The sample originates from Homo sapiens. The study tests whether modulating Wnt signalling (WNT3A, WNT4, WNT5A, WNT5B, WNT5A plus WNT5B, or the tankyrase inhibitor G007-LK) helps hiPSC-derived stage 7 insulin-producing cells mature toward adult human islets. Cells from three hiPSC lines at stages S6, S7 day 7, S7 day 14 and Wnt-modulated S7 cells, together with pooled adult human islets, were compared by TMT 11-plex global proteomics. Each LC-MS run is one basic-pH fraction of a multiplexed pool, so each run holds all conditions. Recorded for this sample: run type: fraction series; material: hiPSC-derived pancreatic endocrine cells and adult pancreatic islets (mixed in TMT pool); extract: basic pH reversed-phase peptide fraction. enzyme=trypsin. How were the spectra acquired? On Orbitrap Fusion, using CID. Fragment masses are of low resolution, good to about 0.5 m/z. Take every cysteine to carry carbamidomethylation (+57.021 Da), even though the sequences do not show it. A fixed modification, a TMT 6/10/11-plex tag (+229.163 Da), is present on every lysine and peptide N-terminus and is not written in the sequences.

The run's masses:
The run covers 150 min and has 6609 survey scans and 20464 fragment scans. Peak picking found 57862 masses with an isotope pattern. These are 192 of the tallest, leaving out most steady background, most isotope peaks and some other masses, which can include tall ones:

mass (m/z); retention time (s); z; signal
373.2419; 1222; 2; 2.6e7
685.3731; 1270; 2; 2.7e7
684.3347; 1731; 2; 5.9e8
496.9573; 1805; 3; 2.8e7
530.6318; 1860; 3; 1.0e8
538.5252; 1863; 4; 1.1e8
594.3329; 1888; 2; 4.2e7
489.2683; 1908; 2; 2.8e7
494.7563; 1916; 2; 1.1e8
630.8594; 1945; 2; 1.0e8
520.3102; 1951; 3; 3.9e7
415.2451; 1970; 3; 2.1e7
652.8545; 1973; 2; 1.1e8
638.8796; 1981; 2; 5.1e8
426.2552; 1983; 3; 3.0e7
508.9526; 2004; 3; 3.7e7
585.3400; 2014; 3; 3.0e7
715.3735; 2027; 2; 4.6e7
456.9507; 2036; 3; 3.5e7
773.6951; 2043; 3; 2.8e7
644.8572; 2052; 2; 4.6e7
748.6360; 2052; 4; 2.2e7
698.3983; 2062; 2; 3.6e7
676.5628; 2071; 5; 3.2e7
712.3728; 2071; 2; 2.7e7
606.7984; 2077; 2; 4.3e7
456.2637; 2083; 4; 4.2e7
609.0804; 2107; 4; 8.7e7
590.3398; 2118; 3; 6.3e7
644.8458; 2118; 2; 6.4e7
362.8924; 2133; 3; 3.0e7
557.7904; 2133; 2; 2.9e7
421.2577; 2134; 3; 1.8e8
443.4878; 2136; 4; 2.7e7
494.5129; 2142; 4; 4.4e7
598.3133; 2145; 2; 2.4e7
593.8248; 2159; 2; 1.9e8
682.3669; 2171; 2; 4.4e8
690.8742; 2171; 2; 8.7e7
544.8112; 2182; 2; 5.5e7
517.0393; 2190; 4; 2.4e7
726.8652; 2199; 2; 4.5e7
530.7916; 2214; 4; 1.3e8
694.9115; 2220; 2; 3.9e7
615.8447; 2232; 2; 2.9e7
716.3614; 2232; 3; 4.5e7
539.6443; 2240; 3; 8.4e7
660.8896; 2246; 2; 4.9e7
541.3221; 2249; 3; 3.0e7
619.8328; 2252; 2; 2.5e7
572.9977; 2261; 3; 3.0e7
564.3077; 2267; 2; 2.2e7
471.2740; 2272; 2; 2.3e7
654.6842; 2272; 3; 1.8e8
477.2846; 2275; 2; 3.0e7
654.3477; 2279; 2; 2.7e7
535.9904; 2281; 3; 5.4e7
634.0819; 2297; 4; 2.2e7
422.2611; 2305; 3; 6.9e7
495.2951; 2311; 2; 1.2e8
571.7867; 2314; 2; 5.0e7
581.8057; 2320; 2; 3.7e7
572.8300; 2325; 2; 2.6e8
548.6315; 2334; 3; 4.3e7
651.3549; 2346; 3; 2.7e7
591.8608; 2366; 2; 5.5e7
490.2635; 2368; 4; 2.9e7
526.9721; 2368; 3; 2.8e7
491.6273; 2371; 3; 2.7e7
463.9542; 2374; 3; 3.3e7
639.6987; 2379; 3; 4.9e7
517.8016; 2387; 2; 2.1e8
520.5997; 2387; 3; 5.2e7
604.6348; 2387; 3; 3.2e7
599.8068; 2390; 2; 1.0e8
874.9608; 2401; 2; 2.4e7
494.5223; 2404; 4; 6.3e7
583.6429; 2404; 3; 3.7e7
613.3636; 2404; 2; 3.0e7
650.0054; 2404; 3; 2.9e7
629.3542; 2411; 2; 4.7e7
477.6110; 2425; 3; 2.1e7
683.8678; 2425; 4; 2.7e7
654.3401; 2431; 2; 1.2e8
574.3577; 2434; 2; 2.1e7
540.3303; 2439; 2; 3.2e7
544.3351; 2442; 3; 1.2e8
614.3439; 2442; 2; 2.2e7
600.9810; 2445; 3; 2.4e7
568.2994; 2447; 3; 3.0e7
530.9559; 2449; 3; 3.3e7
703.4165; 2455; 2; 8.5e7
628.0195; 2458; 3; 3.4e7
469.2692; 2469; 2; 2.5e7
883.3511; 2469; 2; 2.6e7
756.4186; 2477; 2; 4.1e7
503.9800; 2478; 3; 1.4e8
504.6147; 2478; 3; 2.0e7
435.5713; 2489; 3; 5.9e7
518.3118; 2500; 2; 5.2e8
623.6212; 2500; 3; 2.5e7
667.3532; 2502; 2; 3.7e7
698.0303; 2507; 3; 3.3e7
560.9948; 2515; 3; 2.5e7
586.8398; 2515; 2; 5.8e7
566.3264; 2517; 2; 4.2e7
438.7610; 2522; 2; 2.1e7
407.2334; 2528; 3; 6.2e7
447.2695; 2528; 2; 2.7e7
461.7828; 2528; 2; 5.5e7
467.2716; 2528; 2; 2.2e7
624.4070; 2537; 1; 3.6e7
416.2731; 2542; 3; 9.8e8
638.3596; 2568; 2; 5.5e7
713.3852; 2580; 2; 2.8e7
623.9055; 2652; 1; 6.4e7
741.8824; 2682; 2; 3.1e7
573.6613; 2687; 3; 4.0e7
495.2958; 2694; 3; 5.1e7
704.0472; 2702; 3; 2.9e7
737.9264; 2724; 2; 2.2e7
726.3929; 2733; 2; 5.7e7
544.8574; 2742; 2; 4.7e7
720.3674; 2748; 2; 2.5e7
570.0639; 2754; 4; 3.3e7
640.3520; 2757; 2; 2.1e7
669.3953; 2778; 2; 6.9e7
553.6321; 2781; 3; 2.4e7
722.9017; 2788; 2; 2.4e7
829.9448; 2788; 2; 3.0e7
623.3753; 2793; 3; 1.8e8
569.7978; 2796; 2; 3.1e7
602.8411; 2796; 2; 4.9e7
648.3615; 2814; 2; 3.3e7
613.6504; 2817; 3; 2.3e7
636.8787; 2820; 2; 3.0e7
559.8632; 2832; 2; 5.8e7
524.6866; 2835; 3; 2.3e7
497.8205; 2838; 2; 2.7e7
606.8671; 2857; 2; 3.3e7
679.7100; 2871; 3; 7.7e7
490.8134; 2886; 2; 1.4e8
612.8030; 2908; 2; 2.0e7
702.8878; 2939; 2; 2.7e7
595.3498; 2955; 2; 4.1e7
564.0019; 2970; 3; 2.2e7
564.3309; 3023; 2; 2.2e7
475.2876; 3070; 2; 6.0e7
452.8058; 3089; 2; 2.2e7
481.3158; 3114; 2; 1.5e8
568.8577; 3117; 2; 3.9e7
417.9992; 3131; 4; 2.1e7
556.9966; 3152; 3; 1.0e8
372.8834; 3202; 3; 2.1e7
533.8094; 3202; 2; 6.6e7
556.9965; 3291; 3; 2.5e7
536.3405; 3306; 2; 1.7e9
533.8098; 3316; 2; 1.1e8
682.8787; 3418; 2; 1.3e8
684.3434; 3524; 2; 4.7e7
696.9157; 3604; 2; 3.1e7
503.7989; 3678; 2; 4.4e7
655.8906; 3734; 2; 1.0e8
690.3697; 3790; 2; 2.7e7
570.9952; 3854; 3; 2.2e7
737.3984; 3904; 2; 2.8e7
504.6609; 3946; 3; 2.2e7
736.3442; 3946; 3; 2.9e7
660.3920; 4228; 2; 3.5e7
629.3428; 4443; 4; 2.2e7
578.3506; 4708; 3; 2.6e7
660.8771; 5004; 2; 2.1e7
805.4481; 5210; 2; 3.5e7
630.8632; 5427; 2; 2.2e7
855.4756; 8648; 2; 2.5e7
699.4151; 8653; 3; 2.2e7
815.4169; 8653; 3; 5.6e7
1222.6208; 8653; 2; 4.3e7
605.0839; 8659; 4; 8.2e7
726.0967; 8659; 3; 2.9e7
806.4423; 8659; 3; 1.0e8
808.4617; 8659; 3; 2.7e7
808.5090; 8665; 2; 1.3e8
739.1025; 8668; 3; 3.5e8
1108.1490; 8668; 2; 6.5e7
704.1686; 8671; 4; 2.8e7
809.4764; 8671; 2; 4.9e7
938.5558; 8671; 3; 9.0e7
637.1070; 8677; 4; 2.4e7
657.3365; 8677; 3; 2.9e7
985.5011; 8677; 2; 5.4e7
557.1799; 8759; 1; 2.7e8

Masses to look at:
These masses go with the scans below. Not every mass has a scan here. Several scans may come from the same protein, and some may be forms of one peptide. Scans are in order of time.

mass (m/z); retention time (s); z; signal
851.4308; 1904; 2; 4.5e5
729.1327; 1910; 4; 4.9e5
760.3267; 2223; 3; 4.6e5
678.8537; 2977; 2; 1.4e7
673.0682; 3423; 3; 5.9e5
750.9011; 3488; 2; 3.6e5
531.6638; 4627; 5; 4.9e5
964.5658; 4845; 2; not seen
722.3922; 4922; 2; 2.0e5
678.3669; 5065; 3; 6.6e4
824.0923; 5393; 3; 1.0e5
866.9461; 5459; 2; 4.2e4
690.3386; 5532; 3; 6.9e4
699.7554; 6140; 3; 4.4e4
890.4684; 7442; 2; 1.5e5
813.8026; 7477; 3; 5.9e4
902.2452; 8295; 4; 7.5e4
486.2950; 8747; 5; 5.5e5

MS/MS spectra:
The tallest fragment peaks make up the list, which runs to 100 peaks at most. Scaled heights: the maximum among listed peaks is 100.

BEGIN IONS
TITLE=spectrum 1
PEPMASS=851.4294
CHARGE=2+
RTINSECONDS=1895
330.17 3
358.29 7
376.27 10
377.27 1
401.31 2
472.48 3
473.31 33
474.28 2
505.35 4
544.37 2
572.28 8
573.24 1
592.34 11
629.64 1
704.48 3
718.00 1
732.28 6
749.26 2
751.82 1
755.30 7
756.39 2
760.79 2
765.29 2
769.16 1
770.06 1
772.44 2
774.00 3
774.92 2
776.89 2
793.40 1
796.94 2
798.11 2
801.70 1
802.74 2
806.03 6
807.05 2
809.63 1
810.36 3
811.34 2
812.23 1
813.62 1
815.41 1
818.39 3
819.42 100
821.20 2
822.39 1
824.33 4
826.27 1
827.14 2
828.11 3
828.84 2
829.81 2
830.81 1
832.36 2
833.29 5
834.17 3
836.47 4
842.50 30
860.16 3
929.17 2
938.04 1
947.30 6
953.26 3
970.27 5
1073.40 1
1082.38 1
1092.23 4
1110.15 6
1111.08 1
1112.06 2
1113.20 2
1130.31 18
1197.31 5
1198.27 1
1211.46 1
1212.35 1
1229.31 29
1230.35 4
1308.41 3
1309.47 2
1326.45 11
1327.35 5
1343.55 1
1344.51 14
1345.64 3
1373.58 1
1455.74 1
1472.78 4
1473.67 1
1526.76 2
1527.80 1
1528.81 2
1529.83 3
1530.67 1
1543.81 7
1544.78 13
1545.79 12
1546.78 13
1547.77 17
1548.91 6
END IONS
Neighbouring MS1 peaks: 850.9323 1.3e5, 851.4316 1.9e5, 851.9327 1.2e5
Rank 1: QDVCQSYSEK
Match probability: 0.99
Peak assignments: y1+ at 376.27 | y2+ at 505.35 | y3+ at 592.34 | y4+ at 755.30 | y6+ at 970.27 | y7+ at 1130.31 | y8+ at 1229.31 | y9+ at 1344.51 | b2+ at 473.31 | b3+ at 572.28 | b4+ at 732.28 | b5+ at 860.16 | b6+ at 947.30 | b8+ at 1197.31 | b9+ at 1326.45 | y5-H2O+ at 824.33 | b9-H2O+ at 1308.41 | a1+ at 330.17 | a3+ at 544.37 | a5+ at 832.36 | y1+ M+1 at 377.27 | b2+ M+1 at 474.28 | b3+ M+1 at 573.24 | y4+ M+1 at 756.39 | b8+ M+1 at 1198.27 | y8+ M+1 at 1230.35 | b9+ M+1 at 1327.35 | y9+ M+1 at 1345.64

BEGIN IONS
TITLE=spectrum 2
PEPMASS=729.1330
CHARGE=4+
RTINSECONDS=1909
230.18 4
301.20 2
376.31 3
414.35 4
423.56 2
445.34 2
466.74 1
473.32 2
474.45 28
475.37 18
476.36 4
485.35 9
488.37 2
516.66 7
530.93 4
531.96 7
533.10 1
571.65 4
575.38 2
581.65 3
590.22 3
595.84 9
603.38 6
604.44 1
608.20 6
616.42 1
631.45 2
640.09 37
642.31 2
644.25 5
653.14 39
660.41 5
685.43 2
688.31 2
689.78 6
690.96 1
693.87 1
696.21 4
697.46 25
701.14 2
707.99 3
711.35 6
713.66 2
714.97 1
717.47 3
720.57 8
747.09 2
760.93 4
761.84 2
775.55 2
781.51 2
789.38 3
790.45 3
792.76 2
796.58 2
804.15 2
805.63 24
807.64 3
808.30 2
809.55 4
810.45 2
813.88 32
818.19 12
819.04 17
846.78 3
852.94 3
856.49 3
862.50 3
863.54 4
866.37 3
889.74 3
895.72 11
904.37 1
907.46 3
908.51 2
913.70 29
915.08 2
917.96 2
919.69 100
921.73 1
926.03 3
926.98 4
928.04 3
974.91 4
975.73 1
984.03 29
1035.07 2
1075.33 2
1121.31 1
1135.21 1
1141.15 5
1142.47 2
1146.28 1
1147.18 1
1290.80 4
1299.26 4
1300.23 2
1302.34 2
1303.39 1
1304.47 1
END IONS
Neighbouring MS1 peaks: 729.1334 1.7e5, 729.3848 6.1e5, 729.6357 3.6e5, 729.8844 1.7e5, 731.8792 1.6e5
Rank 1: SGKNSQEDSEDSEDKDVK
Match probability: 0.99
Peak assignments: y1+ at 376.31 | y4++ at 474.45 | y7++ at 640.09 | y8++ at 697.46 | y10++ at 805.63 | y14++ at 1035.07 | y17++ at 1299.26 | b8++ at 653.14 | b10++ at 760.93 | b11++ at 818.19 | b14++ at 984.03 | b16+++ at 813.88

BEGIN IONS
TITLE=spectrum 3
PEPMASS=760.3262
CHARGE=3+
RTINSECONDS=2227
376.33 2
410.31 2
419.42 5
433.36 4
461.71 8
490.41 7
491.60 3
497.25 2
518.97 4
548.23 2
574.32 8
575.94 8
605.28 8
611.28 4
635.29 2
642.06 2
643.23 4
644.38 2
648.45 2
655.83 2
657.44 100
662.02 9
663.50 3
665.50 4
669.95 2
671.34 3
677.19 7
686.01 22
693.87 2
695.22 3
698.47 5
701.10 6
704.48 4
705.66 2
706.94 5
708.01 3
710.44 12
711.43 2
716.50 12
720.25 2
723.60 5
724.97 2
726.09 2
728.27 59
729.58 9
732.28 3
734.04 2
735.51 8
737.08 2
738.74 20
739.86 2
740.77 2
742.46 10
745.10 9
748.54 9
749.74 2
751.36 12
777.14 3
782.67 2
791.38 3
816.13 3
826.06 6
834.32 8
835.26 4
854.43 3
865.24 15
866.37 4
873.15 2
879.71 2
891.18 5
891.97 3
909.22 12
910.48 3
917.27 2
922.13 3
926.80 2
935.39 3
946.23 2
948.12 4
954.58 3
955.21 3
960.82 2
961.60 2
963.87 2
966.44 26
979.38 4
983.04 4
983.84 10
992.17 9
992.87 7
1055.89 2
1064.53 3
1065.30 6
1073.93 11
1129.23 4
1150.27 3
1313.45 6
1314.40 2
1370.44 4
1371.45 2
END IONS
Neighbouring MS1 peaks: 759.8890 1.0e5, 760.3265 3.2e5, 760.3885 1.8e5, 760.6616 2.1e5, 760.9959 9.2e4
Rank 1: NM(ox)GGPYGGGNYGPGGSGGSGGYGG
Match probability: 0.90
Peak assignments: y6+ at 497.25 | y8+ at 611.28 | y12+ at 909.22 | y13+ at 966.44 | b3+ at 548.23 | b4+ at 605.28 | b6+ at 865.24 | b8+ at 979.38 | b11+ at 1313.45 | b11++ at 657.44 | b12+ at 1370.44 | b12++ at 686.01 | b21++ at 992.17 | b22++ at 1073.93 | b21-H2O++ or b21-NH3++ at 983.84 | b6+ M+1 at 866.37 | b11+ M+1 at 1314.40 | b12+ M+1 at 1371.45

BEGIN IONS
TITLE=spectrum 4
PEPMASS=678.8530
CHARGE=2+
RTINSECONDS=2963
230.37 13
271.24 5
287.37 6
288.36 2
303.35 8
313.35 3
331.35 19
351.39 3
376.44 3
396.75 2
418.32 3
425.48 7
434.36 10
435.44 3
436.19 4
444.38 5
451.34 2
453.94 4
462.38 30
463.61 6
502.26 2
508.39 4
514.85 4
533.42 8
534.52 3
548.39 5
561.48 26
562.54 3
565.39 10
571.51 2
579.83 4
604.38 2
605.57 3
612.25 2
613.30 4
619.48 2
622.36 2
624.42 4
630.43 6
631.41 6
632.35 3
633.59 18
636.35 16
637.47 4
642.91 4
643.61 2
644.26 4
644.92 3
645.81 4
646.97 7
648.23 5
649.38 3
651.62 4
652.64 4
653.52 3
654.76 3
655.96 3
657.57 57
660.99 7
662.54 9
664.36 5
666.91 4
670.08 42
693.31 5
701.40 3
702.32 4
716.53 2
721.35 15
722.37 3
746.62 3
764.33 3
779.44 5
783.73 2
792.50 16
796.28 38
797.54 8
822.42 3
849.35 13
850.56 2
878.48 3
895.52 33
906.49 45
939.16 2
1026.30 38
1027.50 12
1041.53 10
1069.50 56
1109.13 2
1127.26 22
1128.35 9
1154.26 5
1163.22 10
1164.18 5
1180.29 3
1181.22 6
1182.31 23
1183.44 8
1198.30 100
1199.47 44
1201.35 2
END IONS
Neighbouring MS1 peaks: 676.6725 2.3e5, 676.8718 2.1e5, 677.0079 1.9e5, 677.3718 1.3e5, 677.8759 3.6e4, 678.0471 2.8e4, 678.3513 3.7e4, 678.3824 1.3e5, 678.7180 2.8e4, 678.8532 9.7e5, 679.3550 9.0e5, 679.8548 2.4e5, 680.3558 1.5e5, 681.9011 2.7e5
Rank 1: TMVCAGGYIR
Match probability: 0.99
Peak assignments: y3+ at 451.34 | y4+ at 508.39 | y5+ at 565.39 | y6+ at 636.35 | y7+ at 796.28 | y8+ at 895.52 | y9+ at 1026.30 | b1+ at 331.35 | b2+ at 462.38 | b3+ at 561.48 | b4+ at 721.35 | b5+ at 792.50 | b6+ at 849.35 | b7+ at 906.49 | b8+ at 1069.50 | y2-NH3+ at 271.24 | b2-H2O+ at 444.38 | a1+ at 303.35 | a3+ at 533.42 | a4+ at 693.31 | a8+ at 1041.53 | a2+ or y3-NH3+ at 434.36 | precursor-H2O++ at 670.08 | b3+ M+1 at 562.54 | y6+ M+1 at 637.47 | b4+ M+1 at 722.37 | y9+ M+1 at 1027.50

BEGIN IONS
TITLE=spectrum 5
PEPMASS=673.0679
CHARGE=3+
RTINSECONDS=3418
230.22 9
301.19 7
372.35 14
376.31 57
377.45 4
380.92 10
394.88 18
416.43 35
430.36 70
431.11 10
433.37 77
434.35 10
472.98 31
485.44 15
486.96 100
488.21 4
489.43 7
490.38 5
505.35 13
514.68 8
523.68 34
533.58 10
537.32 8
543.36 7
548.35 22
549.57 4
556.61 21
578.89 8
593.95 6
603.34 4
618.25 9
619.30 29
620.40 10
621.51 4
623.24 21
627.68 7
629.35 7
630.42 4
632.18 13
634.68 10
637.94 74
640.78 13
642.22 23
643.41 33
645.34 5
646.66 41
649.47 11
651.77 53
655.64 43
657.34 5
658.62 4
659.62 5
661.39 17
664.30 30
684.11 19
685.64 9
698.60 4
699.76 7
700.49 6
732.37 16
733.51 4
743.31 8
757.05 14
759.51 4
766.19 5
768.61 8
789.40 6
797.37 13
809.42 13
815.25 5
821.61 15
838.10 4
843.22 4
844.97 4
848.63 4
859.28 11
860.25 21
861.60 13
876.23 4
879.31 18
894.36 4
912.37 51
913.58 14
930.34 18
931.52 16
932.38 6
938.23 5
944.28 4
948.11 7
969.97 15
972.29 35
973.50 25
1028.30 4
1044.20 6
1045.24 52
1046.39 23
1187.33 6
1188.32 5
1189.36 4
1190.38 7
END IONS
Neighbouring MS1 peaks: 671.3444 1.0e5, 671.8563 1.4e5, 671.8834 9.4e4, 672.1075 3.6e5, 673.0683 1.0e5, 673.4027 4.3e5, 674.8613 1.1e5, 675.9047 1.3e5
Rank 1: KNSAIPSELNEK
Match probability: 0.99
Peak assignments: y1+ at 376.31 | y2+ at 505.35 | y3+ at 619.30 | y4+ at 732.37 | y7+ at 1045.24 | y7++ at 523.68 | y10++ at 658.62 | b3++ at 394.88 | b4+ at 859.28 | b4++ at 430.36 | b5+ at 972.29 | b5++ at 486.96 | b7++ at 578.89 | b8++ at 643.41 | b9++ at 699.76 | b10++ at 757.05 | b11++ at 821.61 | y1+ M+1 at 377.45 | y3+ M+1 at 620.40 | y4+ M+1 at 733.51 | y7+ M+1 at 1046.39

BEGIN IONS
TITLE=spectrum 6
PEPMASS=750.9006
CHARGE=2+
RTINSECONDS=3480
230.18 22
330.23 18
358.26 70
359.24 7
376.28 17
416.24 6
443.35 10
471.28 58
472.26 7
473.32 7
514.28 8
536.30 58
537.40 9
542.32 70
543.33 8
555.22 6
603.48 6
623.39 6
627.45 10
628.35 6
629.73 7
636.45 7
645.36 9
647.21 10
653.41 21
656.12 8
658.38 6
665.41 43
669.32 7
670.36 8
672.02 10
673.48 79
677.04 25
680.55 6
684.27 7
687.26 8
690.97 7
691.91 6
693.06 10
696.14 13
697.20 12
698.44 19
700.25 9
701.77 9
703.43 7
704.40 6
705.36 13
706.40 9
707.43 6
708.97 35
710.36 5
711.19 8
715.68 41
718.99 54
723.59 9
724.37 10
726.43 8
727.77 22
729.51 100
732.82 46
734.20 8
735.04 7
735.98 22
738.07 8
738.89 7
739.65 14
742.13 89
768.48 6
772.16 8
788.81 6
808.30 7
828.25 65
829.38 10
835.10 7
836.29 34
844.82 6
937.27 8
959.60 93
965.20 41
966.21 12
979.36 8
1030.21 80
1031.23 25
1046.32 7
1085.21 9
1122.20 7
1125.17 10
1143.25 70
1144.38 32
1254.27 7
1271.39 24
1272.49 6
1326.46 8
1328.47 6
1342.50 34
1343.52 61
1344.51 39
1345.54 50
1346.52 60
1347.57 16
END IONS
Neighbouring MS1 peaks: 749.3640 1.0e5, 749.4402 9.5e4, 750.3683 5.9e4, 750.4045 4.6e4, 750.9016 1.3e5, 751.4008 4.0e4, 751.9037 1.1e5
Rank 1: QLAMYECK
Match probability: 0.99
Peak assignments: y1+ at 376.28 | y2+ at 536.30 | y3+ at 665.41 | y4+ at 828.25 | y5+ at 959.60 | y6+ at 1030.21 | y7+ at 1143.25 | b1+ at 358.26 | b2+ at 471.28 | b3+ at 542.32 | b4+ at 673.48 | b5+ at 836.29 | a1+ at 330.23 | a2+ at 443.35 | a3+ at 514.28 | a4+ at 645.36 | precursor-H2O++ at 742.13 | b2+ M+1 at 472.26 | y2+ M+1 at 537.40 | b3+ M+1 at 543.33 | y4+ M+1 at 829.38 | y6+ M+1 at 1031.23 | y7+ M+1 at 1144.38

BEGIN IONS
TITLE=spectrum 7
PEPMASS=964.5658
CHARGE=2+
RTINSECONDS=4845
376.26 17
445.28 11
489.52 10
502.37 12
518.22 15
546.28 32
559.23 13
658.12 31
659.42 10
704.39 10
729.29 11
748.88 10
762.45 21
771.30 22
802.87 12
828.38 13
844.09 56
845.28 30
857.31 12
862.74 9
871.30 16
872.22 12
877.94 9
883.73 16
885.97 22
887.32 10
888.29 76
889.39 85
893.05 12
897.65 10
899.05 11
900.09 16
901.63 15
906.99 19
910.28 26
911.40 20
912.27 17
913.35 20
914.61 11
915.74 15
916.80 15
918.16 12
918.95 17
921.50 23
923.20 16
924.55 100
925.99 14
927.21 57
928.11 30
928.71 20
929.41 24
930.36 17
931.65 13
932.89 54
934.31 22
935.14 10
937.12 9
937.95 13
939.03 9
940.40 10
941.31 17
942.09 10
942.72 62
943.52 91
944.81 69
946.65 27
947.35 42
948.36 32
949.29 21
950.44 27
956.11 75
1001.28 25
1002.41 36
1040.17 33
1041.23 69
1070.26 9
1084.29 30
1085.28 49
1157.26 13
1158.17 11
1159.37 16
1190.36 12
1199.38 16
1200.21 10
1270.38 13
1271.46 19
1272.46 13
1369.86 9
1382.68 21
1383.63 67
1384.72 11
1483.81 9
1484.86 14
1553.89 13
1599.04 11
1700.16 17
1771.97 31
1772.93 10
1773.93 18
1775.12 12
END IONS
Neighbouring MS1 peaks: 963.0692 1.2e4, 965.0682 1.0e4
Rank 1: TNTPQGVLPSSQLK
Match probability: 0.99
Peak assignments: y1+ at 376.26 | y4+ at 704.39 | y6+ at 888.29 | y7+ at 1001.28 | y11+ at 1382.68 | y12+ at 1483.81 | b3+ at 546.28 | b5+ at 771.30 | b6+ at 828.38 | b7+ at 927.21 | b8+ at 1040.17 | y6-NH3+ at 871.30 | b7-NH3+ at 910.28 | a3+ at 518.22 | b7+ M+1 at 928.11

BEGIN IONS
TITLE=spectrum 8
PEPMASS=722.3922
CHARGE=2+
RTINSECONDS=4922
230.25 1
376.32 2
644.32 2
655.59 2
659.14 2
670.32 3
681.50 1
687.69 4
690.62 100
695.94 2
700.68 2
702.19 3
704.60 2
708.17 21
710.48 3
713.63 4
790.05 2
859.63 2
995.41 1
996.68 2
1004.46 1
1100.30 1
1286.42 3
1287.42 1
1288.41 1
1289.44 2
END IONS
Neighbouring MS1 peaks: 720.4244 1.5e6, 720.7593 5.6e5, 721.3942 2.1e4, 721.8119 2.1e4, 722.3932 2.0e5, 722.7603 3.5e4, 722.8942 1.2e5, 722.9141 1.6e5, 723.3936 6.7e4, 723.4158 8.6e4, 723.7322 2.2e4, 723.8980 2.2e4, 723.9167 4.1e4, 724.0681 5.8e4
Rank 1: M(ox)CSLMLSK
Match probability: 0.30
Other possibilities: MCSLM(ox)LSK (0.25)
Same sequence; the site is what is uncertain.
Peak assignments (first sequence): y1+ at 376.32 | precursor-H2O++ at 713.63

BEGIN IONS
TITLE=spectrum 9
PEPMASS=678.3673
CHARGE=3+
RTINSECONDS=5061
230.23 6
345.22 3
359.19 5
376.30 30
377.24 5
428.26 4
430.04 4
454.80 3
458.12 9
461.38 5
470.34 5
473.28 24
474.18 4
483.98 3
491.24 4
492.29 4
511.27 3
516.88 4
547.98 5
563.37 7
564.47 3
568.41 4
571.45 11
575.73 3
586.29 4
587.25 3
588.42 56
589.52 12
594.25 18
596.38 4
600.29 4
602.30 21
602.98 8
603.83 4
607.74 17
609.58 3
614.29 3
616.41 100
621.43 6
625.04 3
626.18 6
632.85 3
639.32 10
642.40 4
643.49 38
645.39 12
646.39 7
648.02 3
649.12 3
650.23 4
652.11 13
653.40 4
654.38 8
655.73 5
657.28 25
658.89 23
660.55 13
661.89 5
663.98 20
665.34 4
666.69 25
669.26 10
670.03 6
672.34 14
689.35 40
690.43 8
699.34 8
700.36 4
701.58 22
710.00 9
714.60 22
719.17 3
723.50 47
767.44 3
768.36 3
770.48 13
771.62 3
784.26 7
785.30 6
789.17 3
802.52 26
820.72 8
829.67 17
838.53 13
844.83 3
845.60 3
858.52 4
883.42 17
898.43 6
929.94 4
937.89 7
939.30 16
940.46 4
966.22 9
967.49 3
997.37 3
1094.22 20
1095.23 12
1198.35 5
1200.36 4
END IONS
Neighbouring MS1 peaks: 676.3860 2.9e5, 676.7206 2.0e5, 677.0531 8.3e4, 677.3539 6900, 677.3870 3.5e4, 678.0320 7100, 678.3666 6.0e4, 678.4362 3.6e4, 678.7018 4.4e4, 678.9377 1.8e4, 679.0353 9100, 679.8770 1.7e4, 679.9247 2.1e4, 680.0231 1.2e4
Rank 1: DFFAQQQHLTPDK
Match probability: 0.99
Peak assignments: y1+ at 376.30 | y2+ at 491.24 | y3+ at 588.42 | y4+ at 689.35 | y5+ at 802.52 | y6+ at 939.30 | y6++ at 470.34 | b3+ at 639.32 | b5+ at 838.53 | b8++ at 616.41 | b10++ at 723.50 | b12++ at 829.67 | y2-H2O+ at 473.28 | b9-H2O++ at 663.98 | b10-H2O++ at 714.60 | b8-NH3++ or b8-H2O++ at 607.74 | y1+ M+1 at 377.24 | y2-H2O+ M+1 at 474.18 | y3+ M+1 at 589.52 | y4+ M+1 at 690.43 | y6+ M+1 at 940.46

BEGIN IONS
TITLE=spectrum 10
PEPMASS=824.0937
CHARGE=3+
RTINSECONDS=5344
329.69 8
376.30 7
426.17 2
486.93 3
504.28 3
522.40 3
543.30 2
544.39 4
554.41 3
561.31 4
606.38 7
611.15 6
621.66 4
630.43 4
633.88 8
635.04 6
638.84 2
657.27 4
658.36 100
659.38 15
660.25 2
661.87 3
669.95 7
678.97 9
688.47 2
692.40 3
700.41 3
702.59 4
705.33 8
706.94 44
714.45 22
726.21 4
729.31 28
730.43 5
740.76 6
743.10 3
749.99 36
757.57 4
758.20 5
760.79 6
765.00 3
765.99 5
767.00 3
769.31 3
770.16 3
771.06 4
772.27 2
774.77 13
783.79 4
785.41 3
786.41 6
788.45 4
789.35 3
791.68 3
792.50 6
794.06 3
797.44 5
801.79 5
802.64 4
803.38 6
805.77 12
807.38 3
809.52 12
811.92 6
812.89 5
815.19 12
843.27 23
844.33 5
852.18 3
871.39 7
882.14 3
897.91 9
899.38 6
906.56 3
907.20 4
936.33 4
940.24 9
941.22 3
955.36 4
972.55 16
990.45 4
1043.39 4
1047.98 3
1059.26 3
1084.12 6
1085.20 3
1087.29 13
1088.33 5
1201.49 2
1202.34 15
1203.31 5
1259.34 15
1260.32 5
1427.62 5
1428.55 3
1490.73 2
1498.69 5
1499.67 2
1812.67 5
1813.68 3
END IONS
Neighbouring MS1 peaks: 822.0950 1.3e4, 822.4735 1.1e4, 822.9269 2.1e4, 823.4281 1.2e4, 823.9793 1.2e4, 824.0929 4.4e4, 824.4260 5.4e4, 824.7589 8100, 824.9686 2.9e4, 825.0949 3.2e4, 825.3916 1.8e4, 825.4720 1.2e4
Rank 1: LAEDAPNFDGPAAEGQPGQK
Match probability: 0.99
Peak assignments: y2+ at 504.28 | y3+ at 561.31 | y4+ at 658.36 | y5+ at 786.41 | y6+ at 843.27 | y7+ at 972.55 | y8+ at 1043.39 | y10++ at 606.38 | y12++ at 692.40 | y13++ at 765.99 | y15++ at 871.39 | b5+ at 729.31 | b7+ at 940.24 | b8+ at 1087.29 | b9+ at 1202.34 | b10+ at 1259.34 | b11++ at 678.97 | b12+ at 1427.62 | b12++ at 714.45 | b13+ at 1498.69 | b13++ at 749.99 | b19++ at 1047.98 | y5-NH3+ at 769.31 | b12-H2O++ at 705.33 | b14-H2O++ or b14-NH3++ at 805.77 | b16-H2O++ or y16-H2O++ at 897.91 | y4+ M+1 at 659.38 | b5+ M+1 at 730.43 | y6+ M+1 at 844.33 | b7+ M+1 at 941.22 | b8+ M+1 at 1088.33 | b9+ M+1 at 1203.31 | b10+ M+1 at 1260.32 | b12+ M+1 at 1428.55 | b13+ M+1 at 1499.67

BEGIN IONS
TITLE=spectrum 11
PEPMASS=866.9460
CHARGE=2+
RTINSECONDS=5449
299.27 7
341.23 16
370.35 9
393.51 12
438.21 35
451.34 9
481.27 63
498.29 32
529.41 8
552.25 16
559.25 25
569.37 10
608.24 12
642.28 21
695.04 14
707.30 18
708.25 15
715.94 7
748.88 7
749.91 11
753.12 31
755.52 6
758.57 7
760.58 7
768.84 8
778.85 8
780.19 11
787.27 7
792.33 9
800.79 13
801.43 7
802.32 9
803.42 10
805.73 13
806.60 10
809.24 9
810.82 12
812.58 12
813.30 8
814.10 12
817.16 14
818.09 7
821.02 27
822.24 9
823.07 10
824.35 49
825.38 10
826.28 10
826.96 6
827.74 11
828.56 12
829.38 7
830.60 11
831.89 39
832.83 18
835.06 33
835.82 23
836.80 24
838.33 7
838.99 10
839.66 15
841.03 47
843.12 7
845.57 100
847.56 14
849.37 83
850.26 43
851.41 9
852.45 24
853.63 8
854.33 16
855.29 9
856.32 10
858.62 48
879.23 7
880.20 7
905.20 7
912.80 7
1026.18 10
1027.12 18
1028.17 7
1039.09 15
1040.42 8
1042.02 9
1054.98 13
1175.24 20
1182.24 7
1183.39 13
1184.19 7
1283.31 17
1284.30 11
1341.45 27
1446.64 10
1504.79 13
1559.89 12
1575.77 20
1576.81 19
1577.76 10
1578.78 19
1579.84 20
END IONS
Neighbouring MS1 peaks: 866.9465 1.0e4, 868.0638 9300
Rank 1: YGTGVFGQNEYLR
Match probability: 0.90
Peak assignments: y3+ at 451.34 | y11++ at 642.28 | b4+ at 608.24 | b5+ at 707.30 | b6+ at 854.33 | b6+ M+1 at 855.29

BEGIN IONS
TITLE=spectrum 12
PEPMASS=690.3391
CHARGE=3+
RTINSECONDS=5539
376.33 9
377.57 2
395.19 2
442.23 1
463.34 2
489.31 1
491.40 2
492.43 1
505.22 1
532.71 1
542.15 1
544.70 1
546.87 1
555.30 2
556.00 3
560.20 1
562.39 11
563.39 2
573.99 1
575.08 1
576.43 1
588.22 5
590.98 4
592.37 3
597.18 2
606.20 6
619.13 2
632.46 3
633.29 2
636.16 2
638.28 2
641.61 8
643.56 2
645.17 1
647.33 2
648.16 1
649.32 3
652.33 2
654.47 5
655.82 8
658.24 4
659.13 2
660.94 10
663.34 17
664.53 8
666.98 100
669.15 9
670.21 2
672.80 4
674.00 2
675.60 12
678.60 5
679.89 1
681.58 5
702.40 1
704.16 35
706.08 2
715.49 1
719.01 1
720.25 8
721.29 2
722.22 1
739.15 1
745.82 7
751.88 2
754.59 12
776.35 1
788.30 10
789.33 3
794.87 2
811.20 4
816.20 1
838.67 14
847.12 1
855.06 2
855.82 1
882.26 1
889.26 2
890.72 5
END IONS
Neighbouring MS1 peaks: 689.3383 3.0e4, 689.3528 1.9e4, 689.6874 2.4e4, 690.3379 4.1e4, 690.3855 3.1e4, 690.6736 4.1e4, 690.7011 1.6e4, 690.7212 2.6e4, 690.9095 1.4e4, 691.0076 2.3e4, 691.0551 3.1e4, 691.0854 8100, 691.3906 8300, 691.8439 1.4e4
Rank 1: CVCAPDCSNITWK
Match probability: 0.99
Peak assignments: y1+ at 376.33 | y2+ at 562.39 | y3+ at 663.34 | y9++ at 675.60 | b3+ at 649.32 | b4+ at 720.25 | b10++ at 704.16 | b11++ at 754.59 | b12-H2O++ at 838.67 | y2+ M+1 at 563.39 | y3+ M+1 at 664.53 | b4+ M+1 at 721.29

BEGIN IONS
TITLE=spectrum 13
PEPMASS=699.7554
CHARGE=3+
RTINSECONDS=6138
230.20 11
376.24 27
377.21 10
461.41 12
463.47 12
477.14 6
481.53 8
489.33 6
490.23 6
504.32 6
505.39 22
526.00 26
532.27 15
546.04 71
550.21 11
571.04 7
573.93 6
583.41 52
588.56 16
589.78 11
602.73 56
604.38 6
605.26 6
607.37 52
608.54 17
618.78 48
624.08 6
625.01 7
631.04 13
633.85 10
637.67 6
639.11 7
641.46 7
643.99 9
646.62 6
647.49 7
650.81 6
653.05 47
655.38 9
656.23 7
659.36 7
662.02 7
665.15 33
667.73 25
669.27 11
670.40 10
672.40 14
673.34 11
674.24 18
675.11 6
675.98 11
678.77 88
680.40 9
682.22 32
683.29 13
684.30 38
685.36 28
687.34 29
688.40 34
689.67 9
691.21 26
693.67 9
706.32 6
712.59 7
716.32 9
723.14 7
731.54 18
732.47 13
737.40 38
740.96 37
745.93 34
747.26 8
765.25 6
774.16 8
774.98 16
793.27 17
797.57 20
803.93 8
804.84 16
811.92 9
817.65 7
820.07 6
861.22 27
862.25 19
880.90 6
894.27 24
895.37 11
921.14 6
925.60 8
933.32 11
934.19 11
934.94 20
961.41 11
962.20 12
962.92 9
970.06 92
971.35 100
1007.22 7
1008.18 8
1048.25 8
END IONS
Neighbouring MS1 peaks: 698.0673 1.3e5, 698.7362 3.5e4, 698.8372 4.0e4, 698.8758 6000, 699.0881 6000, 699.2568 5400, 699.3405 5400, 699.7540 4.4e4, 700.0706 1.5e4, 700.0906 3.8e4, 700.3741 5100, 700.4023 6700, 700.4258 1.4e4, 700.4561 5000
Rank 1: FLNKEITSVGSSK
Match probability: 0.99
Peak assignments: y1+ at 376.24 | y2+ at 463.47 | y3+ at 550.21 | y4+ at 607.37 | y5+ at 706.32 | y6+ at 793.27 | y8++ at 504.32 | y11++ at 804.84 | y12++ at 861.22 | b2+ at 490.23 | b3+ at 604.38 | b4+ at 961.41 | b4++ at 481.53 | b5++ at 546.04 | b6++ at 602.73 | b7++ at 653.05 | b9++ at 745.93 | y3-H2O+ at 532.27 | y4+ M+1 at 608.54

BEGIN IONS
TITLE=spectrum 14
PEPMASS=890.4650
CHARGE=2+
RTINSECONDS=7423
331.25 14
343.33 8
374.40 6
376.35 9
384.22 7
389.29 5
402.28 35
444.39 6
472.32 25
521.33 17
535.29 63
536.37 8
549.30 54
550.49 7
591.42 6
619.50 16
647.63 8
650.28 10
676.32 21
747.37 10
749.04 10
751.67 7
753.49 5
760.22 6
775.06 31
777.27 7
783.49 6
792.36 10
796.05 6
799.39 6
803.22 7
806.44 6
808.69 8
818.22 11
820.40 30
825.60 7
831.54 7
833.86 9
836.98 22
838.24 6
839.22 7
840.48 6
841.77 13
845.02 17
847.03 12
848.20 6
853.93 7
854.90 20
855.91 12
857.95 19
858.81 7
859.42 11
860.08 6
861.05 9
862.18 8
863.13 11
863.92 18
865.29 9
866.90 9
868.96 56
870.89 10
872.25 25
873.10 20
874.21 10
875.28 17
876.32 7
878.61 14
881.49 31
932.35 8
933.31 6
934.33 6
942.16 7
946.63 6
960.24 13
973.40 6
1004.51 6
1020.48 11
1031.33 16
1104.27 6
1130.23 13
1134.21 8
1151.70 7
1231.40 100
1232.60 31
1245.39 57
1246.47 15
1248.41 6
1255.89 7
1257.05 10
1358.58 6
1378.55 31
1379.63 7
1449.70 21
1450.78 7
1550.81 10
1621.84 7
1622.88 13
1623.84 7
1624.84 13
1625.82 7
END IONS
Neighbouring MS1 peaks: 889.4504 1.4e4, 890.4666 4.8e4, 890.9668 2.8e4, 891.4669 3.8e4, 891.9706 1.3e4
Rank 1: TAFPNSIAVDLCSR
Match probability: 0.99
Peak assignments: y4+ at 535.29 | y5+ at 650.28 | y7+ at 820.40 | y9+ at 1020.48 | y11+ at 1231.40 | y12+ at 1378.55 | y13+ at 1449.70 | b1+ at 331.25 | b2+ at 402.28 | b3+ at 549.30 | b2-H2O+ at 384.22 | a3+ at 521.33 | precursor-H2O++ at 881.49 | y4+ M+1 at 536.37 | b3+ M+1 at 550.49 | y11+ M+1 at 1232.60 | y12+ M+1 at 1379.63 | y13+ M+1 at 1450.78

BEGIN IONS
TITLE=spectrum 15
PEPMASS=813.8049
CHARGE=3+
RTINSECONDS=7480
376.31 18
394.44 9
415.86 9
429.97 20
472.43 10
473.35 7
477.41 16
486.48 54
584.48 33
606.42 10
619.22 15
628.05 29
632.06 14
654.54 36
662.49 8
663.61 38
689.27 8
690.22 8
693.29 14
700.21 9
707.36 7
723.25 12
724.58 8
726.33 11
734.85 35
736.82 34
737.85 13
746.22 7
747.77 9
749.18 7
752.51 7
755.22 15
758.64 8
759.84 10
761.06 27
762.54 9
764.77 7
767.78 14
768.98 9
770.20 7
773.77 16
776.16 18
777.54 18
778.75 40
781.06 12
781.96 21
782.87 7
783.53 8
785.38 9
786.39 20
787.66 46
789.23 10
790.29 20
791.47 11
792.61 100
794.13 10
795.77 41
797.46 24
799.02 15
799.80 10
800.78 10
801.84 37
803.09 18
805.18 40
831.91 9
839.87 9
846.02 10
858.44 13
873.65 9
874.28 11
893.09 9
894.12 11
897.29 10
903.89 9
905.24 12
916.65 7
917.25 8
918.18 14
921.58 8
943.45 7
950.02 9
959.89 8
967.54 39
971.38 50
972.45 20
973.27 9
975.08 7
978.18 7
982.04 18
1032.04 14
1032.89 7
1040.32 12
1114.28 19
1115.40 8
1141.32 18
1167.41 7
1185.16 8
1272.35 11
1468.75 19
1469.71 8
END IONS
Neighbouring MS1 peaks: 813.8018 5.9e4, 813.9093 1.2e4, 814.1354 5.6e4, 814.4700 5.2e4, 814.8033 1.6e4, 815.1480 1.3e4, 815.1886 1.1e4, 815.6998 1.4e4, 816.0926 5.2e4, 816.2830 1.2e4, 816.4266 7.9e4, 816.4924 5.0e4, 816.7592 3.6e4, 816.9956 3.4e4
Rank 1: KLSAIPVSAFCNSETK
Match probability: 0.99
Peak assignments: y1+ at 376.31 | y2+ at 477.41 | y3+ at 606.42 | y4+ at 693.29 | y6+ at 967.54 | y11+ at 1468.75 | y11++ at 734.85 | b3+ at 787.66 | b3++ at 394.44 | b4+ at 858.44 | b4++ at 429.97 | b5++ at 486.48 | b9++ at 663.61 | b10++ at 736.82 | b12++ at 874.28 | b14++ at 982.04 | b9-H2O++ at 654.54 | b7++ or y8-H2O++ at 584.48 | b8++ or y9-H2O++ at 628.05 | y11+ M+1 at 1469.71

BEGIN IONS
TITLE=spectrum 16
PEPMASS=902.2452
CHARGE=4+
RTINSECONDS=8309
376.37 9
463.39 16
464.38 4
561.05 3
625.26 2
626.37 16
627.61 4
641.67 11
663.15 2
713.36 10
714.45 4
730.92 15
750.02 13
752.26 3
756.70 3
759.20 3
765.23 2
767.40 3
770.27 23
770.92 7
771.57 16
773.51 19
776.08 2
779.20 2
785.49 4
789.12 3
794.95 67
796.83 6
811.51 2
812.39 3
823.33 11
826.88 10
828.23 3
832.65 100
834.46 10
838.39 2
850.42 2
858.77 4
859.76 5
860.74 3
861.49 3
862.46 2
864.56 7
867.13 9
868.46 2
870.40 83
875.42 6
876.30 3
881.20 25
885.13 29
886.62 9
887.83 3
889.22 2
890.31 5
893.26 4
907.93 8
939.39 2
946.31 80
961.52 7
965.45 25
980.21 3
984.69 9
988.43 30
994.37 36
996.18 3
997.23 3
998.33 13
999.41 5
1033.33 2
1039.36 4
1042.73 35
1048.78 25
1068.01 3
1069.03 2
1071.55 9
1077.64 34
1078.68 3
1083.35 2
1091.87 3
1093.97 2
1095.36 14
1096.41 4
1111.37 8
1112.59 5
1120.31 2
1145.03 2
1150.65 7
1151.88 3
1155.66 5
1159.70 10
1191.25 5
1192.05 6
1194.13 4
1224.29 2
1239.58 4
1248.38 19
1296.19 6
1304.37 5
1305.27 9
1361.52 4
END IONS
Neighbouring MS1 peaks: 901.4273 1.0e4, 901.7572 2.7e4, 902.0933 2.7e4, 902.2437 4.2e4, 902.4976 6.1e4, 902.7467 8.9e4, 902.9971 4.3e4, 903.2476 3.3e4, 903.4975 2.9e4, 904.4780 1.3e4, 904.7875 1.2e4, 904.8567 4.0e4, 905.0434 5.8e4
Rank 1: IQKYEEAEKDCTQAILLDGSYSK
Match probability: 0.99
Peak assignments: y1+ at 376.37 | y2+ at 463.39 | y3+ at 626.37 | y4+ at 713.36 | y5+ at 770.27 | y6+ at 885.13 | y7+ at 998.33 | y8+ at 1111.37 | b14+++ at 794.95 | b15++ at 1248.38 | b15+++ at 832.65 | b16+++ at 870.40 | b17+++ at 907.93 | b18+++ at 946.31 | b19+++ at 965.45 | b20+++ at 994.37 | b21+++ at 1048.78 | b22+++ at 1077.64 | y5-H2O+ at 752.26 | y2+ M+1 at 464.38 | y4+ M+1 at 714.45 | y7+ M+1 at 999.41

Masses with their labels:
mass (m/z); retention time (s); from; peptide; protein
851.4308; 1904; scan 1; QDVCQSYSEK; RPAP3
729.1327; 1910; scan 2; SGKNSQEDSEDSEDKDVK; NUCKS1
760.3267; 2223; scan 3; NM(ox)GGPYGGGNYGPGGSGGSGGYGG; HNRNPA2B1
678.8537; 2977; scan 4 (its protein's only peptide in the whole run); TMVCAGGYIR; CELA3A (rests on one peptide)
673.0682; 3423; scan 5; KNSAIPSELNEK; OPTN
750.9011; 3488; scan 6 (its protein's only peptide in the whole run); QLAMYECK; INSIG2 (rests on one peptide)
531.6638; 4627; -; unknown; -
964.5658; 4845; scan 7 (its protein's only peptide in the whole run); TNTPQGVLPSSQLK; CDK13 (rests on one peptide)
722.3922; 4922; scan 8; M(ox)CSLMLSK (only a guess); EIF4G2, if the peptide is right
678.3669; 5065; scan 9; DFFAQQQHLTPDK; CIAO3
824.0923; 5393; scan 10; LAEDAPNFDGPAAEGQPGQK; EIF4G2
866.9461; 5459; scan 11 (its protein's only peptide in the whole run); YGTGVFGQNEYLR; C1orf43 (rests on one peptide)
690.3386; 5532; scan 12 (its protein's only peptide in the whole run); CVCAPDCSNITWK; FST (rests on one peptide)
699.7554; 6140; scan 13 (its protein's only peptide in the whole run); FLNKEITSVGSSK; EIF2B4 (rests on one peptide)
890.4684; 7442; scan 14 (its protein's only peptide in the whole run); TAFPNSIAVDLCSR; HEATR3 (rests on one peptide)
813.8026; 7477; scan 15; KLSAIPVSAFCNSETK; KYAT3
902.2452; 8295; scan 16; IQKYEEAEKDCTQAILLDGSYSK; RPAP3
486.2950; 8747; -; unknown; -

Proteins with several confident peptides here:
- Scans 1 and 16: 2 peptides of RNA polymerase II-associated protein 3 (RPAP3, Q9H6T3). These scans cover residues 329-351 and 516-525 of its 665 residues.